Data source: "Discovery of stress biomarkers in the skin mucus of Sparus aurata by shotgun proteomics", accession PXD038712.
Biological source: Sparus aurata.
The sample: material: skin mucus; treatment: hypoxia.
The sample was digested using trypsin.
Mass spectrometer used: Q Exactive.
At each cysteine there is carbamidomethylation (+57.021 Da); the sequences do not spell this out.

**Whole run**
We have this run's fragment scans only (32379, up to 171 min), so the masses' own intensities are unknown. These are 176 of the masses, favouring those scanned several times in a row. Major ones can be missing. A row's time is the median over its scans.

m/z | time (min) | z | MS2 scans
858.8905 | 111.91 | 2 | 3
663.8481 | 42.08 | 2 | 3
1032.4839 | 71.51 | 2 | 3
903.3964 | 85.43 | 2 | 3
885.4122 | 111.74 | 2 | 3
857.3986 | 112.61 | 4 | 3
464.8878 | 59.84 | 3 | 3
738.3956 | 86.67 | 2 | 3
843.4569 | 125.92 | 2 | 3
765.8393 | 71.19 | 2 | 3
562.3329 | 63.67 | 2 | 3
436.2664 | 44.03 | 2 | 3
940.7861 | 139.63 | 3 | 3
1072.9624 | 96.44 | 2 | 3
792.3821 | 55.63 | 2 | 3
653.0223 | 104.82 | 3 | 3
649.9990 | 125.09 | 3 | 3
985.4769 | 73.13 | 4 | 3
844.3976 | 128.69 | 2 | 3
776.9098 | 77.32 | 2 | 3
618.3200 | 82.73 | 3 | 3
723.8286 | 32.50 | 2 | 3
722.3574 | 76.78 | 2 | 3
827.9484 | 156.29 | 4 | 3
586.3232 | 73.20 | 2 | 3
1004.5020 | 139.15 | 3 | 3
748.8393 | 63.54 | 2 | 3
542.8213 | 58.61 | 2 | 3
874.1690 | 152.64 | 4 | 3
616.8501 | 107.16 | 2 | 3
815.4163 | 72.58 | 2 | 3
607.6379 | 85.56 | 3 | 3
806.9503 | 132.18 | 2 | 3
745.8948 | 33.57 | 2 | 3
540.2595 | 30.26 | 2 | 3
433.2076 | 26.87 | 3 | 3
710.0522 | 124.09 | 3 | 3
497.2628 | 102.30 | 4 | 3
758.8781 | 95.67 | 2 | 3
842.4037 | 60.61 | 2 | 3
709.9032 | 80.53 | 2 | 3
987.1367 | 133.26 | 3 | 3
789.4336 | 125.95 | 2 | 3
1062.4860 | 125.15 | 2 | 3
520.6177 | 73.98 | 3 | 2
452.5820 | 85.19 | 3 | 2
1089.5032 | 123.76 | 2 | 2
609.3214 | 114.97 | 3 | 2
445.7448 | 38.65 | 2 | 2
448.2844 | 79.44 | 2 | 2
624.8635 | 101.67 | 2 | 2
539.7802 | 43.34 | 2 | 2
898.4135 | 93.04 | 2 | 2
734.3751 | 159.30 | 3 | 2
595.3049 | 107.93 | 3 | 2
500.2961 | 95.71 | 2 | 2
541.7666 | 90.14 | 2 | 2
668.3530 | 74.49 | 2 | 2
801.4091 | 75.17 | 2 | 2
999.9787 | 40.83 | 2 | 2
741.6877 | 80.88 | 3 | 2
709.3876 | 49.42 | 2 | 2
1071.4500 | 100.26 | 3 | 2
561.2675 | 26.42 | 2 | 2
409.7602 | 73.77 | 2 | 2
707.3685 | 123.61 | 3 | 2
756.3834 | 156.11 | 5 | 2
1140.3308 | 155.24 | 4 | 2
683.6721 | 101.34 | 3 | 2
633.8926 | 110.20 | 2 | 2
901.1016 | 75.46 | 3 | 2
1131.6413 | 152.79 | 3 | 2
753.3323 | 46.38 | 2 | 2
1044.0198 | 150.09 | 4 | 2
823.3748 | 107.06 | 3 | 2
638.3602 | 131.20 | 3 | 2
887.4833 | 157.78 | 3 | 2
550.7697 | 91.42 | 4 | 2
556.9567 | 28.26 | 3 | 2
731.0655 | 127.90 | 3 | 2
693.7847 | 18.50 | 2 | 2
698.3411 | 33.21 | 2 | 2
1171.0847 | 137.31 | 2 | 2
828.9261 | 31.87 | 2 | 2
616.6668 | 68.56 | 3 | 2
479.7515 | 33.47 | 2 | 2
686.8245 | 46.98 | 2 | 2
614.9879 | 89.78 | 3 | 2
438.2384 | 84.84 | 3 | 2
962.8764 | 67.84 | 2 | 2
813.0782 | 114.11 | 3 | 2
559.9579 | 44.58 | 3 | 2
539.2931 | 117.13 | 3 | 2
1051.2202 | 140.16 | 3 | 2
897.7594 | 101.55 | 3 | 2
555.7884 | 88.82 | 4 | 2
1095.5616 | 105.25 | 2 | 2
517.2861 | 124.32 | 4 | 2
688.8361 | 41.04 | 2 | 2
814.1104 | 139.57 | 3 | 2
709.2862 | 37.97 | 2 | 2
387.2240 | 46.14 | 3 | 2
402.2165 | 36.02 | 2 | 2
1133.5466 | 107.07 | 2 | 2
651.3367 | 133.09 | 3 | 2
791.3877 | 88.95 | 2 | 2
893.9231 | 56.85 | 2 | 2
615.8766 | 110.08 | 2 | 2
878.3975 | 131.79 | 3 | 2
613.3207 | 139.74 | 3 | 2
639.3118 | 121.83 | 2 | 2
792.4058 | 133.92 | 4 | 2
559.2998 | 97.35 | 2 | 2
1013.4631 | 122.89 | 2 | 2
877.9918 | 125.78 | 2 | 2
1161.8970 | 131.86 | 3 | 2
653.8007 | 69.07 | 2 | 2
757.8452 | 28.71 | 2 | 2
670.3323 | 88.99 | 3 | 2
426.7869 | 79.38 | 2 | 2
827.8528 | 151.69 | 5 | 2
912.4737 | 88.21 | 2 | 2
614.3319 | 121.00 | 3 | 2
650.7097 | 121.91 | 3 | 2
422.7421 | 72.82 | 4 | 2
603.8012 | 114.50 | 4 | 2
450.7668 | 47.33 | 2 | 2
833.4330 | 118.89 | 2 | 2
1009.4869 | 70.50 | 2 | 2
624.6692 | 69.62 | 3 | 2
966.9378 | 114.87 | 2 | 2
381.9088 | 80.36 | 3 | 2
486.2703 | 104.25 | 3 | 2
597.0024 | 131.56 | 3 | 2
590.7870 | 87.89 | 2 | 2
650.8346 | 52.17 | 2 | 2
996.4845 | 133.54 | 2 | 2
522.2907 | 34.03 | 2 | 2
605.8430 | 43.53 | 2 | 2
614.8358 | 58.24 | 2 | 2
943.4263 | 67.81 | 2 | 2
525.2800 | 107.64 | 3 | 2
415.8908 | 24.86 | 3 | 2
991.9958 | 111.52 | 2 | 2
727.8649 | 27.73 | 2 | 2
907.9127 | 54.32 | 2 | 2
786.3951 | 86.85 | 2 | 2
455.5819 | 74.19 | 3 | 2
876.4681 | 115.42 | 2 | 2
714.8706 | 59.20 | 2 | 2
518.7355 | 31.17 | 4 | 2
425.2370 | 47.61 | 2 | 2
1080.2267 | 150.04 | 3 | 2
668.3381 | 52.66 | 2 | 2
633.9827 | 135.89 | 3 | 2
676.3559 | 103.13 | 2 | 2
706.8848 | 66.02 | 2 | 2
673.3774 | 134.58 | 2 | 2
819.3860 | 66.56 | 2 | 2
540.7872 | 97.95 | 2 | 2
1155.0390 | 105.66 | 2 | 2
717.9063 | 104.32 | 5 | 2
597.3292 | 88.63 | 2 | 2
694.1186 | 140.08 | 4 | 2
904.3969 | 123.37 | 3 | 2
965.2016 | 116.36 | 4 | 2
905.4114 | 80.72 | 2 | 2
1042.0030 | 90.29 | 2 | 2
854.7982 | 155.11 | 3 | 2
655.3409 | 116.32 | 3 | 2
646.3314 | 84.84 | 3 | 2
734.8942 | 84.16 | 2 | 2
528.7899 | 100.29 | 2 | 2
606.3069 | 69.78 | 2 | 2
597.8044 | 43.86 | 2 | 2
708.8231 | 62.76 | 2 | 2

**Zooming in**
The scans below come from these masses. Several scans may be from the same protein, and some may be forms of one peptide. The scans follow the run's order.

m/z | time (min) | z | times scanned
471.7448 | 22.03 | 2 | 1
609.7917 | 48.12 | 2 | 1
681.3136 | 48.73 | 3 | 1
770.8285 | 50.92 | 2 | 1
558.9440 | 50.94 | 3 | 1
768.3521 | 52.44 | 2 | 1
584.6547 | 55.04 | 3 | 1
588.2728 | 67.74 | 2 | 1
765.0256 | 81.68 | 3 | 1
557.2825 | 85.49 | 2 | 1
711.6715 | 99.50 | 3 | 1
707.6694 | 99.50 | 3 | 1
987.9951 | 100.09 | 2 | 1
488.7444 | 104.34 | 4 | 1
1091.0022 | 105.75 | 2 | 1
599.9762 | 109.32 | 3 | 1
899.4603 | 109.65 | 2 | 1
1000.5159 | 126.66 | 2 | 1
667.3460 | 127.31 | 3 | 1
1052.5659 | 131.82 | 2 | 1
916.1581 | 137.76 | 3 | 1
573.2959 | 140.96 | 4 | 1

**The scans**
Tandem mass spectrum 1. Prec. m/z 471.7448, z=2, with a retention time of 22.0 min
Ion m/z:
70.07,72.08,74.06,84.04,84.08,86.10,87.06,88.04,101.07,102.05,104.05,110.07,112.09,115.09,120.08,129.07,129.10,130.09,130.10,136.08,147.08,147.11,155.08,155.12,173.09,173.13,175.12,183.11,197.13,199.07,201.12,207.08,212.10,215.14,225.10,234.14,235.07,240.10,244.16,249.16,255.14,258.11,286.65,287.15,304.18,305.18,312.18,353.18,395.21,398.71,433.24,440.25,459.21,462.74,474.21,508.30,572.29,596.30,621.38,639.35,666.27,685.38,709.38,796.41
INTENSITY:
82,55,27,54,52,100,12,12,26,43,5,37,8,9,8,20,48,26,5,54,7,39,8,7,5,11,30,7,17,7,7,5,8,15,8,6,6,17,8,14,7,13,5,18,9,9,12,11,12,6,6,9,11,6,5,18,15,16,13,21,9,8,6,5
Sequences that fit:
  EQILM(ox)HR (very strong)
Source protein: Cytosolic non-specific dipeptidase (CNDP2, A0A671W6L7)
Ions assigned: 84.04 (immonium E-H2O); 86.10 (immonium L/I); 101.07 (immonium Q); 102.05 (a1); 104.05 (immonium M); 110.07 (immonium H); 112.09 (immonium R-NH3); 175.12 (y1); 240.10 (b2-H2O); 258.11 (b2); 286.65 (y4++); 312.18 (y2); 353.18 (b3-H2O); 395.21 (y3-CH4SO); 398.71 (y6-NH3++); 459.21 (y3); 462.74 (parent-H2O++); 508.30 (y4-CH4SO); 572.29 (y4); 621.38 (y5-CH4SO); 685.38 (y5); 796.41 (y6-NH3)

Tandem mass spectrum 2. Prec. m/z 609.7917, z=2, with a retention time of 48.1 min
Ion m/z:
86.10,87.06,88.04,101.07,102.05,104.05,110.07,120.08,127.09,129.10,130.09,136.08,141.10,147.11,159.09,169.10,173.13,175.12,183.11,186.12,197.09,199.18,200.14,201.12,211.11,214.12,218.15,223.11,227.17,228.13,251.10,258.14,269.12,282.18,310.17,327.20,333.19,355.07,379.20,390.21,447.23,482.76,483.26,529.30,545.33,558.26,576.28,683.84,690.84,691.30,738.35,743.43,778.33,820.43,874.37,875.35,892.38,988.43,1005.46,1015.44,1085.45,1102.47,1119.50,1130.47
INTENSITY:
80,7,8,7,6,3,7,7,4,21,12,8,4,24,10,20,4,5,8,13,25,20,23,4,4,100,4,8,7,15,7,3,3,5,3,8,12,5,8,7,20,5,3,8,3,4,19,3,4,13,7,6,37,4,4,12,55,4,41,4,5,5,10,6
Sequences that fit:
  VNLNSDEGGWK (very strong)
Source protein: Mono-ADP ribosylhydrolase 1 (MACROD1, A0A671X1P6)
Ions assigned: 86.10 (immonium L/I); 87.06 (immonium N); 88.04 (immonium D); 102.05 (immonium E); 129.10 (y1-H2O); 130.09 (y1-NH3); 147.11 (y1); 159.09 (immonium W); 186.12 (a2); 197.09 (b2-NH3); 200.14 (internal NL-CO); 214.12 (b2); 228.13 (internal NL); 310.17 (b3-NH3); 327.20 (b3); 333.19 (y2); 390.21 (y3); 447.23 (y4); 558.26 (y5-H2O); 576.28 (y5); 691.30 (y6); 778.33 (y7); 874.37 (y8-H2O); 875.35 (y8-NH3); 892.38 (y8); 988.43 (y9-NH3); 1005.46 (y9); 1102.47 (y10-NH3); 1119.50 (y10)

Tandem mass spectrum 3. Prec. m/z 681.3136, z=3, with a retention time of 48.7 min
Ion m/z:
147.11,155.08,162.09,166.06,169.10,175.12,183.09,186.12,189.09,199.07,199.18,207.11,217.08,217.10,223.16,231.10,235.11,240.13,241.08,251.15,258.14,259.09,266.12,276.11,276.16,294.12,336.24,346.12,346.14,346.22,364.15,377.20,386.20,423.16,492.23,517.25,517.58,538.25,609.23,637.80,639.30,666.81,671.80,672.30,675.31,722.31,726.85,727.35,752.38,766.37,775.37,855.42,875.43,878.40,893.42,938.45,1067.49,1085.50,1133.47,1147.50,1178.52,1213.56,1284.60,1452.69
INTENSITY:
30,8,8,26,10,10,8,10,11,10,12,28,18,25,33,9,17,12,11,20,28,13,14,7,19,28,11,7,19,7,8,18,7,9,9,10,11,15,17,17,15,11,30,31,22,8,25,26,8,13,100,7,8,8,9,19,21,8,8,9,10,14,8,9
Sequences that fit:
  FSEEPPAAGASSHVHFDEK (very strong)
Source protein: Adipose secreted signaling protein (ADISSP, A0A671TUW4)
Ions assigned: 147.11 (y1); 169.10 (internal PA); 189.09 (internal SE-CO); 199.07 (internal SE-H2O); 207.11 (a2); 217.08 (internal SE); 217.10 (b2-H2O); 231.10 (internal EE-CO); 235.11 (b2); 240.13 (internal PAA); 241.08 (internal EE-H2O); 258.14 (y2-H2O); 259.09 (internal EE); 276.16 (y2); 346.12 (internal SEE); 346.14 (b3-H2O); 364.15 (b3); 538.25 (y4); 675.31 (y5); 726.85 (y14++); 727.35 (y14++ isotope); 766.37 (y15-H2O++); 775.37 (y15++); 893.42 (y7-H2O); 1067.49 (y9-H2O); 1085.50 (y9); 1213.56 (y11); 1284.60 (y12); 1452.69 (y14)

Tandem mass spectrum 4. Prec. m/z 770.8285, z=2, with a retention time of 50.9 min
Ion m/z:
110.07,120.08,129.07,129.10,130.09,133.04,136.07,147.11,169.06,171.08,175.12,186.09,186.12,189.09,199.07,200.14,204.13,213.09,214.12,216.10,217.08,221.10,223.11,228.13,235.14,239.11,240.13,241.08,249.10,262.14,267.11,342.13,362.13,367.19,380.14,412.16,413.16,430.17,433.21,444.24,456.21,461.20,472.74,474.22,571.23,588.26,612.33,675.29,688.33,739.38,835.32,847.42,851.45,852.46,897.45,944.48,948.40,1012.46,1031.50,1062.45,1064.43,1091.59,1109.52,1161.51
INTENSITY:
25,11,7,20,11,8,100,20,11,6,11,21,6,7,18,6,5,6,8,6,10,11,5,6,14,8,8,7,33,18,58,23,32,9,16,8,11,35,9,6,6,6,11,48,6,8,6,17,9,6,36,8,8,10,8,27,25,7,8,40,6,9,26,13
Sequences that fit:
  ESYVNLCSNPDDK (strong)
Source protein: Cullin-5 (CUL5, A0A671TWM3)
Ions assigned: 129.10 (y1-H2O); 130.09 (y1-NH3); 133.04 (immonium C(cam)); 136.07 (immonium Y); 147.11 (y1); 186.12 (internal VN-CO); 189.09 (a2); 199.07 (b2-H2O); 200.14 (internal NL-CO); 213.09 (internal PD); 214.12 (internal VN); 217.08 (b2); 228.13 (internal NL); 262.14 (y2); 362.13 (b3-H2O); 380.14 (b3); 456.21 (y4-H2O); 461.20 (b4-H2O); 474.22 (y4); 571.23 (y5-NH3); 588.26 (y5); 675.29 (y6); 688.33 (b6-H2O); 835.32 (y7); 948.40 (y8); 1062.45 (y9); 1161.51 (y10)

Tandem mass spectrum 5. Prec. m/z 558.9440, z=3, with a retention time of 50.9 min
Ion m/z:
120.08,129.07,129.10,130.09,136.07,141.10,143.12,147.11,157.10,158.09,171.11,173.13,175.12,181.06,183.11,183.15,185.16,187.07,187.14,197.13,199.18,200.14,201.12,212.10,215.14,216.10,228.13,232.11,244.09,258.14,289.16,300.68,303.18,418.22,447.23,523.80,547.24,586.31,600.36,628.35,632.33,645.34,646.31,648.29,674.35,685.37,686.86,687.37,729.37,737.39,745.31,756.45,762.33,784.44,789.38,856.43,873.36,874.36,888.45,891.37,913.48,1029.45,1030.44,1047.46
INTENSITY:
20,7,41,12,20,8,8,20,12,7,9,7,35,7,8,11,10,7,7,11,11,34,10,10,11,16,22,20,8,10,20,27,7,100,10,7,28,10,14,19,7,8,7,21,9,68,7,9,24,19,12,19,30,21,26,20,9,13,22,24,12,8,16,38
Sequences that fit:
  RFNPIGVENTEENR (very strong)
Source protein: Fructose-bisphosphate aldolase (ALDOC, A0A671WRF5)
Ions assigned: 120.08 (immonium F); 129.10 (internal GV-CO); 143.12 (internal IG-CO); 157.10 (internal GV); 158.09 (y1-NH3); 171.11 (internal IG); 175.12 (y1); 212.10 (internal NP); 216.10 (internal NT); 244.09 (internal EN); 258.14 (b4++); 289.16 (y2); 418.22 (b3); 547.24 (y4); 600.36 (a5); 628.35 (b5); 648.29 (y5); 685.37 (b6); 745.31 (y6-NH3); 756.45 (a7); 762.33 (y6); 784.44 (b7); 873.36 (y7-H2O); 874.36 (y7-NH3); 891.37 (y7); 913.48 (b8); 1029.45 (y9-H2O); 1030.44 (y9-NH3); 1047.46 (y9)

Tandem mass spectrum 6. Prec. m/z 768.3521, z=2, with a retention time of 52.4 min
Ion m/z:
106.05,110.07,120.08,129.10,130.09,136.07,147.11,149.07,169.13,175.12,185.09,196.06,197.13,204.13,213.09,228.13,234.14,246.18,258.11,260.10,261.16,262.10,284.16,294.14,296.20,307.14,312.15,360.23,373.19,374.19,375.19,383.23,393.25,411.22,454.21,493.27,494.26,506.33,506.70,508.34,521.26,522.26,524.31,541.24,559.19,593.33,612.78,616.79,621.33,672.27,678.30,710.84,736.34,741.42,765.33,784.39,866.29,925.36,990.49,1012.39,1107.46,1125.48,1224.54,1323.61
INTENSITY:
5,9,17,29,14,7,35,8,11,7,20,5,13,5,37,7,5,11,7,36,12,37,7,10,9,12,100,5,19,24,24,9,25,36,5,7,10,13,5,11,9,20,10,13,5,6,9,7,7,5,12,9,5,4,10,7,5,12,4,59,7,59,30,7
Sequences that fit:
  DPVVLSCSHSFCK (very strong)
Source protein: Tripartite motif containing 35-13 (A0A671XWG1)
Ions assigned: 110.07 (immonium H); 120.08 (immonium F); 129.10 (y1-H2O); 130.09 (y1-NH3); 147.11 (y1); 169.13 (internal PV-CO); 185.09 (a2); 197.13 (internal PV); 213.09 (b2); 284.16 (a3); 294.14 (b3-H2O); 296.20 (internal PVV); 307.14 (y2); 312.15 (b3); 383.23 (a4); 411.22 (b4); 454.21 (y3); 506.70 (y8++); 524.31 (b5); 541.24 (y4); 593.33 (b6-H2O); 612.78 (y10++); 678.30 (y5); 710.84 (y12++); 765.33 (y6); 925.36 (y7); 1012.39 (y8); 1107.46 (y9-H2O); 1125.48 (y9); 1224.54 (y10); 1323.61 (y11)

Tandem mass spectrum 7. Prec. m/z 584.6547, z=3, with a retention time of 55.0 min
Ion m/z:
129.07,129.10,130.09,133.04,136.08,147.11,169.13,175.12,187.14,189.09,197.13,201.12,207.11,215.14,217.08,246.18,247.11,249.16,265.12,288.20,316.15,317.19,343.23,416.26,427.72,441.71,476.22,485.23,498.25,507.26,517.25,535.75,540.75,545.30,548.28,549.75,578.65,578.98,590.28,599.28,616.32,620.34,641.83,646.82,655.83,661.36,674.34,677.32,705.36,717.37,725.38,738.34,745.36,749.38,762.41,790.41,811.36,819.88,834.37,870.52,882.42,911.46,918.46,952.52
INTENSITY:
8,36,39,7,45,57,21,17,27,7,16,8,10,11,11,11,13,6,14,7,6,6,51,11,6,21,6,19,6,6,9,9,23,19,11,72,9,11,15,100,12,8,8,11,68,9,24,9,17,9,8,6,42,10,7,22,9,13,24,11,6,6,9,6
Sequences that fit:
  RTCVVEHSEVLVPVK (very strong)
Source protein: Ig-like domain-containing protein (A0A671USN8)
Ions assigned: 129.10 (y1-H2O); 130.09 (y1-NH3); 133.04 (immonium C(cam)); 147.11 (y1); 169.13 (internal VP-CO); 189.09 (internal SE-CO); 197.13 (internal VP); 217.08 (internal SE); 246.18 (y2); 316.15 (internal SEV); 343.23 (y3); 441.71 (b7++); 476.22 (b8-H2O++); 485.23 (b8++); 517.25 (b4); 540.75 (b9-H2O++); 549.75 (b9++); 578.65 (parent-H2O+++); 578.98 (parent-H2O+++ isotope); 590.28 (b10-H2O++); 599.28 (b10++); 616.32 (b5); 646.82 (b11-H2O++); 655.83 (b11++); 705.36 (b12++); 717.37 (a6); 745.36 (b6); 870.52 (y8); 882.42 (b7)
Likely interfering peptide: IYRDLEQCEEQIR/3 at m/z 584.62, with 175.12 (y1); 288.20 (y2); 416.26 (y3); 545.30 (y4); 548.28 (b4); 661.36 (b5); 674.34 (y5); 790.41 (b6); 834.37 (y6); 918.46 (b7)

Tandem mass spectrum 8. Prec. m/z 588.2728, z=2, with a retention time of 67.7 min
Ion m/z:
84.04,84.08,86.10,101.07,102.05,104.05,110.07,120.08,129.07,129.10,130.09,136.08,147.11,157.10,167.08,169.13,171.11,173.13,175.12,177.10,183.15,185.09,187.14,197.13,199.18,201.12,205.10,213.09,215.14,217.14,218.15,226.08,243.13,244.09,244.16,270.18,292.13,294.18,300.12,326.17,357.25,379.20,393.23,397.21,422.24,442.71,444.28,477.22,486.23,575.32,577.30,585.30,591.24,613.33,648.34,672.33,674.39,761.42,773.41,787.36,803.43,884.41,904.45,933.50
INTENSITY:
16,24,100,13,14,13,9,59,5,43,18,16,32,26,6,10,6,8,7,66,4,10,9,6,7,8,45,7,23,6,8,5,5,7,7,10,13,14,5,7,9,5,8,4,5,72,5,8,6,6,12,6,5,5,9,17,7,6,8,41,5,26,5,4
Sequences that fit:
  GFSPN(deam)SYQFK (very strong)
Source protein: Ig-like domain-containing protein (A0A671USN8)
Ions assigned: 84.04 (immonium Q-NH3); 84.08 (immonium K-NH3); 101.07 (immonium Q); 120.08 (immonium F); 129.10 (y1-H2O); 130.09 (y1-NH3); 136.08 (immonium Y); 147.11 (y1); 157.10 (internal SP-CO); 167.08 (internal SP-H2O); 177.10 (a2); 185.09 (internal SP); 205.10 (b2); 213.09 (internal PN(deam)); 292.13 (b3); 294.18 (y2); 300.12 (internal SPN(deam)); 422.24 (y3); 442.71 (y7++); 477.22 (y8-H2O++); 486.23 (y8++); 585.30 (y4); 591.24 (b6); 672.33 (y5); 787.36 (y6); 884.41 (y7)

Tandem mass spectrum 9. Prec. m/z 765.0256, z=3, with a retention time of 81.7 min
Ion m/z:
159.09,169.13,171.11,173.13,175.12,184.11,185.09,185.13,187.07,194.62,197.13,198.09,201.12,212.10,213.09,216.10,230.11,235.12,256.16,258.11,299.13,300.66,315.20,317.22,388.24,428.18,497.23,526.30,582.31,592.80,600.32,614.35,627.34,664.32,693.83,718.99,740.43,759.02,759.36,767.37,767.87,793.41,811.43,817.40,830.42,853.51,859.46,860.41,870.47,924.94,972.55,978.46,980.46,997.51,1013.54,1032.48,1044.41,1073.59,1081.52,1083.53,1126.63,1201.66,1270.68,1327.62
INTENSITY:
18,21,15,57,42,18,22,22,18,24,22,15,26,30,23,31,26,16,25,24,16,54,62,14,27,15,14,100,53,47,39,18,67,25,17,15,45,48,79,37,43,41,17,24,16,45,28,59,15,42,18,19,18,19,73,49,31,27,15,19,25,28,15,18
Sequences that fit:
  QTSQESVFSDVQLEDPDGRR (strong)
Source protein: Conserved oligomeric Golgi complex subunit 3 (COG3, A0A671TR37)
Ions assigned: 175.12 (y1); 194.62 (y3++); 212.10 (b2-H2O); 213.09 (b2-NH3); 230.11 (b2); 299.13 (b3-H2O); 300.66 (y5++); 388.24 (y3); 428.18 (b4-NH3); 582.31 (y5-H2O); 592.80 (y10++); 600.32 (y5); 693.83 (y12++); 759.02 (parent-H2O+++); 759.36 (parent-NH3+++); 767.37 (y13++); 767.87 (y13++ isotope); 924.94 (y16++); 980.46 (y17-NH3++); 1032.48 (y18++)

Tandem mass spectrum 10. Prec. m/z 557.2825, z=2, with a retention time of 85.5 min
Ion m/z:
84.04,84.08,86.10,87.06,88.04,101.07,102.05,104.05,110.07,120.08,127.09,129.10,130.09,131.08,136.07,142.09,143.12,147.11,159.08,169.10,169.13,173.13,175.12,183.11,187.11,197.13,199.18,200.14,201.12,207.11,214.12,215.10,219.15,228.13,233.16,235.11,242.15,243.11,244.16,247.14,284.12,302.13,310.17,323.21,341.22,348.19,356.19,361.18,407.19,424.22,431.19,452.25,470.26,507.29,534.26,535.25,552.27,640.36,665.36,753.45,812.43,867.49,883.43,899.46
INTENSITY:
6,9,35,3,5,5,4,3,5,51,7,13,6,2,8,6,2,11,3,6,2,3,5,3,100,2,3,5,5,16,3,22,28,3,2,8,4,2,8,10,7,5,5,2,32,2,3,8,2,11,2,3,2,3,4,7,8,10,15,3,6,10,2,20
Sequences that fit:
  DVSFLQNYK (very strong)
Source protein: Tripartite motif containing 35-13 (A0A671XWG1)
Ions assigned: 84.04 (immonium Q-NH3); 84.08 (immonium K-NH3); 86.10 (immonium L/I); 87.06 (immonium N); 88.04 (a1); 101.07 (immonium Q); 120.08 (immonium F); 129.10 (y1-H2O); 130.09 (y1-NH3); 136.07 (immonium Y); 147.11 (y1); 187.11 (a2); 207.11 (internal SF-CO); 215.10 (b2); 235.11 (internal SF); 242.15 (internal LQ); 243.11 (internal QN); 284.12 (b3-H2O); 302.13 (b3); 310.17 (y2); 348.19 (internal SFL); 356.19 (internal LQN); 407.19 (y3-NH3); 424.22 (y3); 431.19 (b4-H2O); 534.26 (y4-H2O); 535.25 (y4-NH3); 552.27 (y4); 665.36 (y5); 812.43 (y6); 899.46 (y7)
Likely interfering peptide: FVNLGIEPPK/2 at m/z 557.32, with 244.16 (y2); 247.14 (b2); 341.22 (y3); 361.18 (b3); 470.26 (y4); 640.36 (y6); 753.45 (y7); 867.49 (y8)

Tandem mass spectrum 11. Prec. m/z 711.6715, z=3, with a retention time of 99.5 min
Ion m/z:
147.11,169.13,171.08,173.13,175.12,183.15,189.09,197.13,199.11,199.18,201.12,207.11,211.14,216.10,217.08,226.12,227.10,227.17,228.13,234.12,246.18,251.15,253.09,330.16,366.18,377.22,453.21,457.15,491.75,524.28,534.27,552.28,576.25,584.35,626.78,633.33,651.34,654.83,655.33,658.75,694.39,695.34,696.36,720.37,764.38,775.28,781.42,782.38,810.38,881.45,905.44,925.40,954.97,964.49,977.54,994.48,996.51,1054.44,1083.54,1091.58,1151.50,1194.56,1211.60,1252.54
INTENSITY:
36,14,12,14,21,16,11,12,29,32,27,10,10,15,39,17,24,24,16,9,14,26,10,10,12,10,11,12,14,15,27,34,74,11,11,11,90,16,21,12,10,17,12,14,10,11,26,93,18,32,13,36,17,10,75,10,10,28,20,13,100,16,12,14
Sequences that fit:
  LHDSVVMVTPEDDGNFMVK (very strong)
Source protein: Adipose secreted signaling protein (ADISSP, A0A671TUW4)
Ions assigned: 147.11 (y1); 173.13 (internal VT-CO); 199.11 (internal TP); 201.12 (internal VT); 227.10 (internal PE); 246.18 (y2); 251.15 (b2); 253.09 (internal HD); 366.18 (b3); 377.22 (y3); 453.21 (b4); 457.15 (internal PEDD); 491.75 (b9++); 524.28 (y4); 534.27 (b5-H2O); 552.28 (b5); 576.25 (y10++); 626.78 (y11++); 633.33 (b6-H2O); 651.34 (b6); 695.34 (y6); 764.38 (b7-H2O); 782.38 (b7); 810.38 (y7); 881.45 (b8); 925.40 (y8); 964.49 (b9-H2O); 1054.44 (y9); 1151.50 (y10); 1252.54 (y11)

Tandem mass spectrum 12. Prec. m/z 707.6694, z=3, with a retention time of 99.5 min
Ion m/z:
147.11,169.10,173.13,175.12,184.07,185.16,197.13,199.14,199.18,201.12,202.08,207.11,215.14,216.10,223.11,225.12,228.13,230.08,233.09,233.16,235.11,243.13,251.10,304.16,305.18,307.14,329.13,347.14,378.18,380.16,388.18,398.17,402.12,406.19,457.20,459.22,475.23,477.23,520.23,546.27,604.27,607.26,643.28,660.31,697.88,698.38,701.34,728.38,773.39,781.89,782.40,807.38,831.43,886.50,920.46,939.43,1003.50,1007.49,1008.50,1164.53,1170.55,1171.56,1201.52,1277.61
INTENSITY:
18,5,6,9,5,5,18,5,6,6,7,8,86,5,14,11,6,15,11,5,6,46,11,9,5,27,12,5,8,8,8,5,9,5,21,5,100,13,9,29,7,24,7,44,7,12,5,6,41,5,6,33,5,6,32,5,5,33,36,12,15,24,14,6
Sequences that fit:
  NDGDVTNKIDEIVTSSEER (very strong)
Source protein: Ig-like domain-containing protein (A0A671USN8)
Ions assigned: 175.12 (y1); 202.08 (a2); 230.08 (b2); 304.16 (y2); 402.12 (b4); 520.23 (y4); 607.26 (y5); 807.38 (y7); 920.46 (y8); 1164.53 (y10); 1201.52 (b11); 1277.61 (y11)

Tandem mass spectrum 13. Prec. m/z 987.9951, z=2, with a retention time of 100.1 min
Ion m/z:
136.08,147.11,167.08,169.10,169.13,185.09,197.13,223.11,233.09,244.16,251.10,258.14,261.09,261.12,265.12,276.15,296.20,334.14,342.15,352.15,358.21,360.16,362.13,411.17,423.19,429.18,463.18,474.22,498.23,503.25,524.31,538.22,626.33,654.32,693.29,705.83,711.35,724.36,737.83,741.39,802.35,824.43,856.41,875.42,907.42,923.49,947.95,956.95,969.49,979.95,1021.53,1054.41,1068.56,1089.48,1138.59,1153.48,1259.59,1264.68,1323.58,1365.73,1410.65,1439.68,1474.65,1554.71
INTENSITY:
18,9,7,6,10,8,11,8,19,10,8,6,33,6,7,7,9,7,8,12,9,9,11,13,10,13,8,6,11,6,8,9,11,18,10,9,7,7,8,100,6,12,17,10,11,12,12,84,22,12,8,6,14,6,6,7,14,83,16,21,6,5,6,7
Sequences that fit:
  EMVSYTPVVLDPNTANPK (very strong)
Source protein: Tripartite motif containing 35-13 (A0A671XWG1)
Ions assigned: 136.08 (immonium Y); 147.11 (y1); 169.13 (internal PV-CO); 197.13 (internal PV); 223.11 (internal SY-CO); 233.09 (a2); 244.16 (y2); 251.10 (internal SY); 261.09 (b2); 265.12 (internal YT); 296.20 (internal PVV); 334.14 (internal SYT-H2O); 342.15 (b3-H2O); 352.15 (internal SYT); 358.21 (y3); 360.16 (b3); 429.18 (b4-H2O); 498.23 (internal PNTAN); 524.31 (internal PVVLD); 626.33 (y6-H2O); 693.29 (b6-H2O); 724.36 (y7-NH3); 741.39 (y7); 856.41 (y8); 907.42 (b8); 969.49 (y9); 1068.56 (y10); 1264.68 (y12); 1365.73 (y13)

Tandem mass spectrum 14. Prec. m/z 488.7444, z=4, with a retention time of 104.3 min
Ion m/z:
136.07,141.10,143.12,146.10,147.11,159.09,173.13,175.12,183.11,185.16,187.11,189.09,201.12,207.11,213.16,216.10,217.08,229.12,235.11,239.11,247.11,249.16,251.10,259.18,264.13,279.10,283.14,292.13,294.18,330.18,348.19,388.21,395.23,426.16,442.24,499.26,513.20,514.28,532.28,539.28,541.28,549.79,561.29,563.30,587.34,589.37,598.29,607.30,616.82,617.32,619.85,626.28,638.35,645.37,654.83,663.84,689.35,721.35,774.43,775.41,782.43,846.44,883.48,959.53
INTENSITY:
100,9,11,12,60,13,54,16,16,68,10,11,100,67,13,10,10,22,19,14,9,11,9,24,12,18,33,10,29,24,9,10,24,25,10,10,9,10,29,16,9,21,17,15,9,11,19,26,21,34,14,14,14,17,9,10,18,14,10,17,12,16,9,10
Sequences that fit:
  LSFYDLDTNTHIHTFK (very strong)
Source protein: Tripartite motif containing 35-13 (A0A671XWG1)
Ions assigned: 136.07 (immonium Y); 147.11 (y1); 173.13 (a2); 183.11 (b2-H2O); 189.09 (internal DT-CO); 201.12 (b2); 207.11 (internal SF-CO); 216.10 (internal TN); 217.08 (internal DT); 229.12 (internal DL); 235.11 (internal SF); 239.11 (internal TH); 251.10 (internal YD-CO); 279.10 (internal YD); 294.18 (y2); 330.18 (b3-H2O); 348.19 (b3); 388.21 (internal HIH); 395.23 (y3); 426.16 (internal FYD); 442.24 (y7++); 499.26 (y8++); 513.20 (internal SFYD); 514.28 (y4-H2O); 532.28 (y4); 549.79 (y9++); 598.29 (y10-H2O++); 607.30 (y10++); 626.28 (b5); 645.37 (y5); 654.83 (y11-H2O++); 663.84 (y11++); 721.35 (y12++); 782.43 (y6); 883.48 (y7)
Likely interfering peptide: VIQYLAHVASSFK/3 at m/z 488.27, with 213.16 (b2); 539.28 (y5); 638.35 (y6); 775.41 (y7); 846.44 (y8); 959.53 (y9)

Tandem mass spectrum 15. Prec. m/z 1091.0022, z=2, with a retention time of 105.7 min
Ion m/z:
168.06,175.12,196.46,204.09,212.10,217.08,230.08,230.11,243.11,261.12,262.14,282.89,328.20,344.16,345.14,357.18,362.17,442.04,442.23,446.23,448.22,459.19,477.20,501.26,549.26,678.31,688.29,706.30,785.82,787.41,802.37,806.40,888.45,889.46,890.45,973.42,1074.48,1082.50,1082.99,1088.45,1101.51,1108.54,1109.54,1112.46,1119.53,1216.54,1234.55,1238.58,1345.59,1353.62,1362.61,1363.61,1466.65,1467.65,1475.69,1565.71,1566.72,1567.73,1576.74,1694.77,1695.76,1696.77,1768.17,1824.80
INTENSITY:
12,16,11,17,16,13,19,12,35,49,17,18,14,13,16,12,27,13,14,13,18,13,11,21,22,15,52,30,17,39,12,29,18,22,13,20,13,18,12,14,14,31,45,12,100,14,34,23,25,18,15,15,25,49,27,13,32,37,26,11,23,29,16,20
Sequences that fit:
  (ac)-AFTDQTLQDPTDKETWDK (very strong)
Source protein: Conserved oligomeric Golgi complex subunit 3 (COG3, A0A671TR37)
Ions assigned: 212.10 (internal QT-H2O); 217.08 (internal TD); 230.11 (internal QT); 261.12 (b2); 262.14 (y2); 344.16 (b3-H2O); 345.14 (internal TDQ); 357.18 (internal LQD); 362.17 (b3); 442.23 (internal PTDK); 448.22 (y3); 459.19 (b4-H2O); 477.20 (b4); 549.26 (y4); 678.31 (y5); 688.29 (b6-H2O); 706.30 (b6); 806.40 (y6); 1101.51 (y9-H2O); 1119.53 (y9); 1216.54 (y10-H2O); 1234.55 (y10); 1345.59 (y11-NH3); 1362.61 (y11); 1363.61 (y11 isotope); 1475.69 (y12); 1576.74 (y13)

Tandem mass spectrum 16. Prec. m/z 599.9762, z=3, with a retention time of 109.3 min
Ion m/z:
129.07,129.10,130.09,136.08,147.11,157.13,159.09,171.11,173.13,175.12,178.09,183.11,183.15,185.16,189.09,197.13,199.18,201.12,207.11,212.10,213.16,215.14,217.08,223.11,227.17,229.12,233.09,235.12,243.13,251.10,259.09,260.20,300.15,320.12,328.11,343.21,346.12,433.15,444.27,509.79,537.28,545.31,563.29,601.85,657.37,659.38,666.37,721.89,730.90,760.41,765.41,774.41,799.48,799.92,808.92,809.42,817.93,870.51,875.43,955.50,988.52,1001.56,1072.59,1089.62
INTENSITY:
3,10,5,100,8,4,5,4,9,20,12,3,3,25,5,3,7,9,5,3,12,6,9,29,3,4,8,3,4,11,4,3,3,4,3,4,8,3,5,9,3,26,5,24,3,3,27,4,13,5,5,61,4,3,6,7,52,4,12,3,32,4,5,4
Sequences that fit:
  YSSEEIAMATVTALRR (very strong)
Source protein: Fructose-bisphosphate aldolase (ALDOC, A0A671WRF5)
Ions assigned: 136.08 (immonium Y); 173.13 (internal TV-CO); 175.12 (y1); 183.11 (internal TV-H2O); 189.09 (internal SE-CO); 201.12 (internal TV); 215.14 (internal EI-CO); 217.08 (internal SE); 223.11 (a2); 233.09 (b2-H2O); 243.13 (internal EI); 251.10 (b2); 259.09 (internal EE); 320.12 (b3-H2O); 328.11 (internal SEE-H2O); 346.12 (internal SEE); 433.15 (internal SSEE); 444.27 (y8++); 509.79 (y9++); 545.31 (y10++); 601.85 (y11++); 657.37 (y12-H2O++); 666.37 (y12++); 721.89 (y13-H2O++); 730.90 (y13++); 765.41 (y14-H2O++); 774.41 (y14++); 799.48 (y7-NH3); 808.92 (y15-H2O++); 809.42 (y15-H2O++ isotope); 817.93 (y15++); 870.51 (y8-NH3); 1001.56 (y9-NH3); 1072.59 (y10-NH3); 1089.62 (y10)

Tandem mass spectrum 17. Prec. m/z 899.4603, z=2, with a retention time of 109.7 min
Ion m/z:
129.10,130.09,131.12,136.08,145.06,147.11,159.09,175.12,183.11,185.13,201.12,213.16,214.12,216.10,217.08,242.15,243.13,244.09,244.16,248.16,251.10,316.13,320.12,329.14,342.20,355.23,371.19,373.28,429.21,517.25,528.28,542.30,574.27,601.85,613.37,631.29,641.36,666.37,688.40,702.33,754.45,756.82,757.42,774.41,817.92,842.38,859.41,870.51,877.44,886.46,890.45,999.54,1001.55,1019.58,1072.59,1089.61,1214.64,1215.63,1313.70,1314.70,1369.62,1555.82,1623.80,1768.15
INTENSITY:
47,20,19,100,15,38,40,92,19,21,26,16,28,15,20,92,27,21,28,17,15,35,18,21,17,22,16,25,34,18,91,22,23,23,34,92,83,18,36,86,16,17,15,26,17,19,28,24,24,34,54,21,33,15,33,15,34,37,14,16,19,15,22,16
Same neutral mass as scan 16, at another charge and at about the same time. The peaks in common include that scan's b2, y1, y10, y11++, y12++, y14++ and y15++.
Sequences that fit:
  YSSEEIAMATVTALRR (strong)
Source protein: Fructose-bisphosphate aldolase (ALDOC, A0A671WRF5)
Ions assigned: 136.08 (immonium Y); 175.12 (y1); 251.10 (b2); 320.12 (b3-H2O); 601.85 (y11++); 666.37 (y12++); 774.41 (y14++); 817.92 (y15++); 870.51 (y8-NH3); 890.45 (parent-H2O++); 1001.55 (y9-NH3); 1072.59 (y10-NH3); 1089.61 (y10); 1314.70 (y12-NH3); 1623.80 (b15)

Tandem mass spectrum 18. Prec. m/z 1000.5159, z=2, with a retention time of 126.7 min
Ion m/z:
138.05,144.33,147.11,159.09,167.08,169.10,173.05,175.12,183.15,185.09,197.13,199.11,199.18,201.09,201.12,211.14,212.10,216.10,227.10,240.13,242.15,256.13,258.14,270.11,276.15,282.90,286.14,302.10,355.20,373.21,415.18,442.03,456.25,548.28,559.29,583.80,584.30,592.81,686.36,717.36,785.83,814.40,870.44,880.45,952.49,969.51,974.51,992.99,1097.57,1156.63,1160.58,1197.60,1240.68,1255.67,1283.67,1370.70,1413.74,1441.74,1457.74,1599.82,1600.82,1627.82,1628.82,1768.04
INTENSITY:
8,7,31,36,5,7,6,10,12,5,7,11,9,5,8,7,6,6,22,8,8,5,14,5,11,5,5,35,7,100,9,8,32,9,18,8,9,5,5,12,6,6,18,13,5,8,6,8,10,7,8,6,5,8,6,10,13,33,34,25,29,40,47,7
Sequences that fit:
  RLADWVEVQSVSAWPEK (very strong)
Source protein: Cytosolic non-specific dipeptidase (CNDP2, A0A671W6L7)
Ions assigned: 147.11 (y1); 159.09 (immonium W); 199.11 (internal PE-CO); 216.10 (internal QS); 227.10 (internal PE); 258.14 (y2-H2O); 276.15 (y2); 355.20 (y3-H2O); 373.21 (y3); 456.25 (b4); 559.29 (y4); 583.80 (b10-H2O++); 584.30 (b10-NH3++); 592.81 (b10++); 717.36 (y6); 814.40 (b14++); 870.44 (b7); 952.49 (b8-NH3); 969.51 (b8); 1097.57 (b9); 1255.67 (a11); 1283.67 (b11); 1370.70 (b12); 1413.74 (a13); 1441.74 (b13); 1599.82 (a14); 1600.82 (a14 isotope); 1627.82 (b14); 1628.82 (b14 isotope)

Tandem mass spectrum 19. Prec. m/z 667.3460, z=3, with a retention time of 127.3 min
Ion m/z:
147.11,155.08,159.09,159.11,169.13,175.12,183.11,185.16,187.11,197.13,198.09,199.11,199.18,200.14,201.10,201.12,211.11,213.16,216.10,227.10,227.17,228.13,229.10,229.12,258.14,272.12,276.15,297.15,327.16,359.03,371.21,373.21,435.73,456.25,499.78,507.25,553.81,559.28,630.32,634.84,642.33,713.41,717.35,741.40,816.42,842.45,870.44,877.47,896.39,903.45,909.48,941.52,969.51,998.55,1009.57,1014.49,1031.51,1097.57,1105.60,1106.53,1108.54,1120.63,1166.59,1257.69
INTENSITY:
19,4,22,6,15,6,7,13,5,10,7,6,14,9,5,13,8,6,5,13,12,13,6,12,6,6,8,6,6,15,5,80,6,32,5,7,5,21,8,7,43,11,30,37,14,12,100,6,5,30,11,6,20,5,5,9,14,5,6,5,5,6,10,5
The same neutral mass as scan 18, in a different charge state. Shared peaks include scan 18's b7, b8, b9, y1, y2, y3, y4 and y6.
Sequences that fit:
  RLADWVEVQSVSAWPEK (very strong)
Source protein: Cytosolic non-specific dipeptidase (CNDP2, A0A671W6L7)
Ions assigned: 147.11 (y1); 159.09 (immonium W); 187.11 (y3++); 198.09 (internal QS-H2O); 199.11 (internal PE-CO); 200.14 (internal VQ-CO); 201.12 (internal VE-CO); 211.11 (internal VE-H2O); 216.10 (internal QS); 227.10 (internal PE); 228.13 (internal VQ); 229.12 (internal VE); 258.14 (y2-H2O); 276.15 (y2); 371.21 (b6++); 373.21 (y3); 435.73 (b7++); 456.25 (b4); 507.25 (y9-H2O++); 559.28 (y4); 630.32 (y5); 642.33 (b5); 713.41 (a6); 717.35 (y6); 741.40 (b6); 816.42 (y7); 842.45 (a7); 870.44 (b7); 903.45 (y8); 941.52 (a8); 969.51 (b8); 1014.49 (y9-NH3); 1031.51 (y9); 1097.57 (b9); 1166.59 (b10-H2O)

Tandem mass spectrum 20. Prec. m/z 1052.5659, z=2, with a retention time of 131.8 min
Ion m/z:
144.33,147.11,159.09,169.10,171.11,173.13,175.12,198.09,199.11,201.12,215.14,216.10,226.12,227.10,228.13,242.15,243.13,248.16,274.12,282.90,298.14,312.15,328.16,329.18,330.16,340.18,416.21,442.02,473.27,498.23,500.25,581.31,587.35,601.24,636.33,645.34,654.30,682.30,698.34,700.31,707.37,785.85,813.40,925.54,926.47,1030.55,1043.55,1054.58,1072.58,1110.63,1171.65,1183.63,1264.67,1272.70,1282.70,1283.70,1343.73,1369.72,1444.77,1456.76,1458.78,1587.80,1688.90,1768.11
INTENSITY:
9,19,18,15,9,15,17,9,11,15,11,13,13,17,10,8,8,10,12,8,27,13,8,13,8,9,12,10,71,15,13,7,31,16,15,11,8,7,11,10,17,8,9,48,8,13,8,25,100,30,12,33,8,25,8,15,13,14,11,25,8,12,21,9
Sequences that fit:
  SLQSPFTATVPASTEDVLLK (strong)
Source protein: Conserved oligomeric Golgi complex subunit 3 (COG3, A0A671TR37)
Ions assigned: 147.11 (y1); 173.13 (a2); 201.12 (b2); 312.15 (b3-NH3); 329.18 (b3); 416.21 (b4); 601.24 (internal PASTED); 1043.55 (parent-H2O++); 1072.58 (y10); 1171.65 (y11); 1272.70 (y12); 1343.73 (y13); 1444.77 (y14); 1688.90 (y16)

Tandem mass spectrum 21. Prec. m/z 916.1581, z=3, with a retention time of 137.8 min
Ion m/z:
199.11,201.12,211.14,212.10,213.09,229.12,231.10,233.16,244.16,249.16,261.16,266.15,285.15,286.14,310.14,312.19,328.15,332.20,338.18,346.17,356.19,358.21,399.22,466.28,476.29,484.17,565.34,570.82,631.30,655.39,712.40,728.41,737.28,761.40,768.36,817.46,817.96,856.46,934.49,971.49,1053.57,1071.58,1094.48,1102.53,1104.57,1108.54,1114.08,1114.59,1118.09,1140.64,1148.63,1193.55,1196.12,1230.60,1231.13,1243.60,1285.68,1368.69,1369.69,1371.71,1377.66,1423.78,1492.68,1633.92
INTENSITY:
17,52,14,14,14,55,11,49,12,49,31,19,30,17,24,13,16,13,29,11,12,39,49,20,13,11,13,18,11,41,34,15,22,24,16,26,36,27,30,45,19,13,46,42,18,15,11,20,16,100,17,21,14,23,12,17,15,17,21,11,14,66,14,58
Sequences that fit: no peptide assigned

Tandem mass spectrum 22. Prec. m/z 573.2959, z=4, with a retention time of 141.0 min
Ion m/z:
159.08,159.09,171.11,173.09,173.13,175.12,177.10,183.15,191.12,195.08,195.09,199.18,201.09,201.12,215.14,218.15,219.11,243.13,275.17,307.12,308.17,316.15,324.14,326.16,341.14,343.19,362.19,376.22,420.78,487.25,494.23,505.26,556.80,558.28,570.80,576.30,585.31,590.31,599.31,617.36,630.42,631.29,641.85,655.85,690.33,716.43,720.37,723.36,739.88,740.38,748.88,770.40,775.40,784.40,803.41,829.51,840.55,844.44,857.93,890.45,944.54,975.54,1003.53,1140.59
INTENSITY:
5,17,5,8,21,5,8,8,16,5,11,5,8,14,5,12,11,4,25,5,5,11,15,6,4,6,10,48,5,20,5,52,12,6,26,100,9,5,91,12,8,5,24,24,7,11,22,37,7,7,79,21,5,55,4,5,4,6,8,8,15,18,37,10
Sequences that fit:
  WRYPSLSLHGIEGAFAETGAK (very strong)
Source protein: Cytosolic non-specific dipeptidase (CNDP2, A0A671W6L7)
Ions assigned: 159.08 (internal TG); 159.09 (immonium W); 171.11 (internal GI); 173.09 (internal AE-CO); 191.12 (internal AF-CO); 195.09 (internal HG); 201.09 (internal AE); 201.12 (y2-NH3); 215.14 (internal IE-CO); 218.15 (y2); 219.11 (internal AF); 243.13 (internal IE); 275.17 (y3); 308.17 (internal LHG); 326.16 (b2-NH3); 343.19 (b2); 362.19 (y7++); 376.22 (y4); 487.25 (y5-H2O); 505.26 (y5); 558.28 (y6-H2O); 570.80 (b9++); 576.30 (y6); 590.31 (b10-H2O++); 599.31 (b10++); 655.85 (b11++); 690.33 (b5); 720.37 (b12++); 723.36 (y7); 739.88 (b13-H2O++); 740.38 (b13-NH3++); 748.88 (b13++); 775.40 (b14-H2O++); 784.40 (b14++); 803.41 (b6); 844.44 (y17++); 857.93 (b15++); 890.45 (b7); 975.54 (a8); 1003.53 (b8); 1140.59 (b9)

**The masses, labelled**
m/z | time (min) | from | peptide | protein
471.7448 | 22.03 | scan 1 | EQILM(ox)HR | CNDP2
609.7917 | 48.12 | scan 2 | VNLNSDEGGWK | MACROD1
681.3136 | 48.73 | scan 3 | FSEEPPAAGASSHVHFDEK | ADISSP
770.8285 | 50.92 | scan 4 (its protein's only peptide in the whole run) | ESYVNLCSNPDDK | CUL5 (rests on one peptide)
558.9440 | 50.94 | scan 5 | RFNPIGVENTEENR | ALDOC
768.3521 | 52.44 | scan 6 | DPVVLSCSHSFCK | Tripartite motif containing 35-13 (A0A671XWG1)
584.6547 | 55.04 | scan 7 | RTCVVEHSEVLVPVK | Ig-like domain-containing protein (A0A671USN8)
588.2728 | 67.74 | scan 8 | GFSPN(deam)SYQFK | Ig-like domain-containing protein (A0A671USN8)
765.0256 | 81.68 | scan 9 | QTSQESVFSDVQLEDPDGRR | COG3
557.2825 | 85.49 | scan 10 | DVSFLQNYK | Tripartite motif containing 35-13 (A0A671XWG1)
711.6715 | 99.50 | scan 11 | LHDSVVMVTPEDDGNFMVK | ADISSP
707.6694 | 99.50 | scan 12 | NDGDVTNKIDEIVTSSEER | Ig-like domain-containing protein (A0A671USN8)
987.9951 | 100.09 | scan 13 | EMVSYTPVVLDPNTANPK | Tripartite motif containing 35-13 (A0A671XWG1)
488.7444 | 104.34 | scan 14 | LSFYDLDTNTHIHTFK | Tripartite motif containing 35-13 (A0A671XWG1)
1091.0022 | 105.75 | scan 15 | (ac)-AFTDQTLQDPTDKETWDK | COG3
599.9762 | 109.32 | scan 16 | YSSEEIAMATVTALRR | ALDOC
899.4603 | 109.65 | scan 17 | YSSEEIAMATVTALRR | ALDOC
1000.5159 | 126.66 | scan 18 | RLADWVEVQSVSAWPEK | CNDP2
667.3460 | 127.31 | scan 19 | RLADWVEVQSVSAWPEK | CNDP2
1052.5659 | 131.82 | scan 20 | SLQSPFTATVPASTEDVLLK | COG3
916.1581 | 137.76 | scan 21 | unknown | -
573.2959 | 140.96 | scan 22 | WRYPSLSLHGIEGAFAETGAK | CNDP2

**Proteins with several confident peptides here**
- Scans 1, 18, 19 and 22: 3 peptides of Cytosolic non-specific dipeptidase (CNDP2, A0A671W6L7). These scans cover residues 21-37 and 302-329 of its 474 residues.
- Scans 3 and 11: 2 peptides of Adipose secreted signaling protein (ADISSP, A0A671TUW4). These scans cover residues 16-53 of its 174 residues.
- Scans 5, 16 and 17: 2 peptides of Fructose-bisphosphate aldolase (ALDOC, A0A671WRF5). These scans cover residues 104-117 and 305-320 of its 424 residues.
- Scans 6, 10, 13 and 14: 4 peptides of Tripartite motif containing 35-13 (A0A671XWG1). These scans cover residues 20-32, 234-242, 284-301 and 415-430 of its 473 residues.
- Scans 7, 8 and 12: 3 peptides of Ig-like domain-containing protein (A0A671USN8). These scans cover residues 266-275, 279-297 and 432-446 of its 582 residues.
- Scans 9, 15 and 20: 3 peptides of Conserved oligomeric Golgi complex subunit 3 (COG3, A0A671TR37). These scans cover residues 2-19, 69-88 and 507-526 of its 825 residues.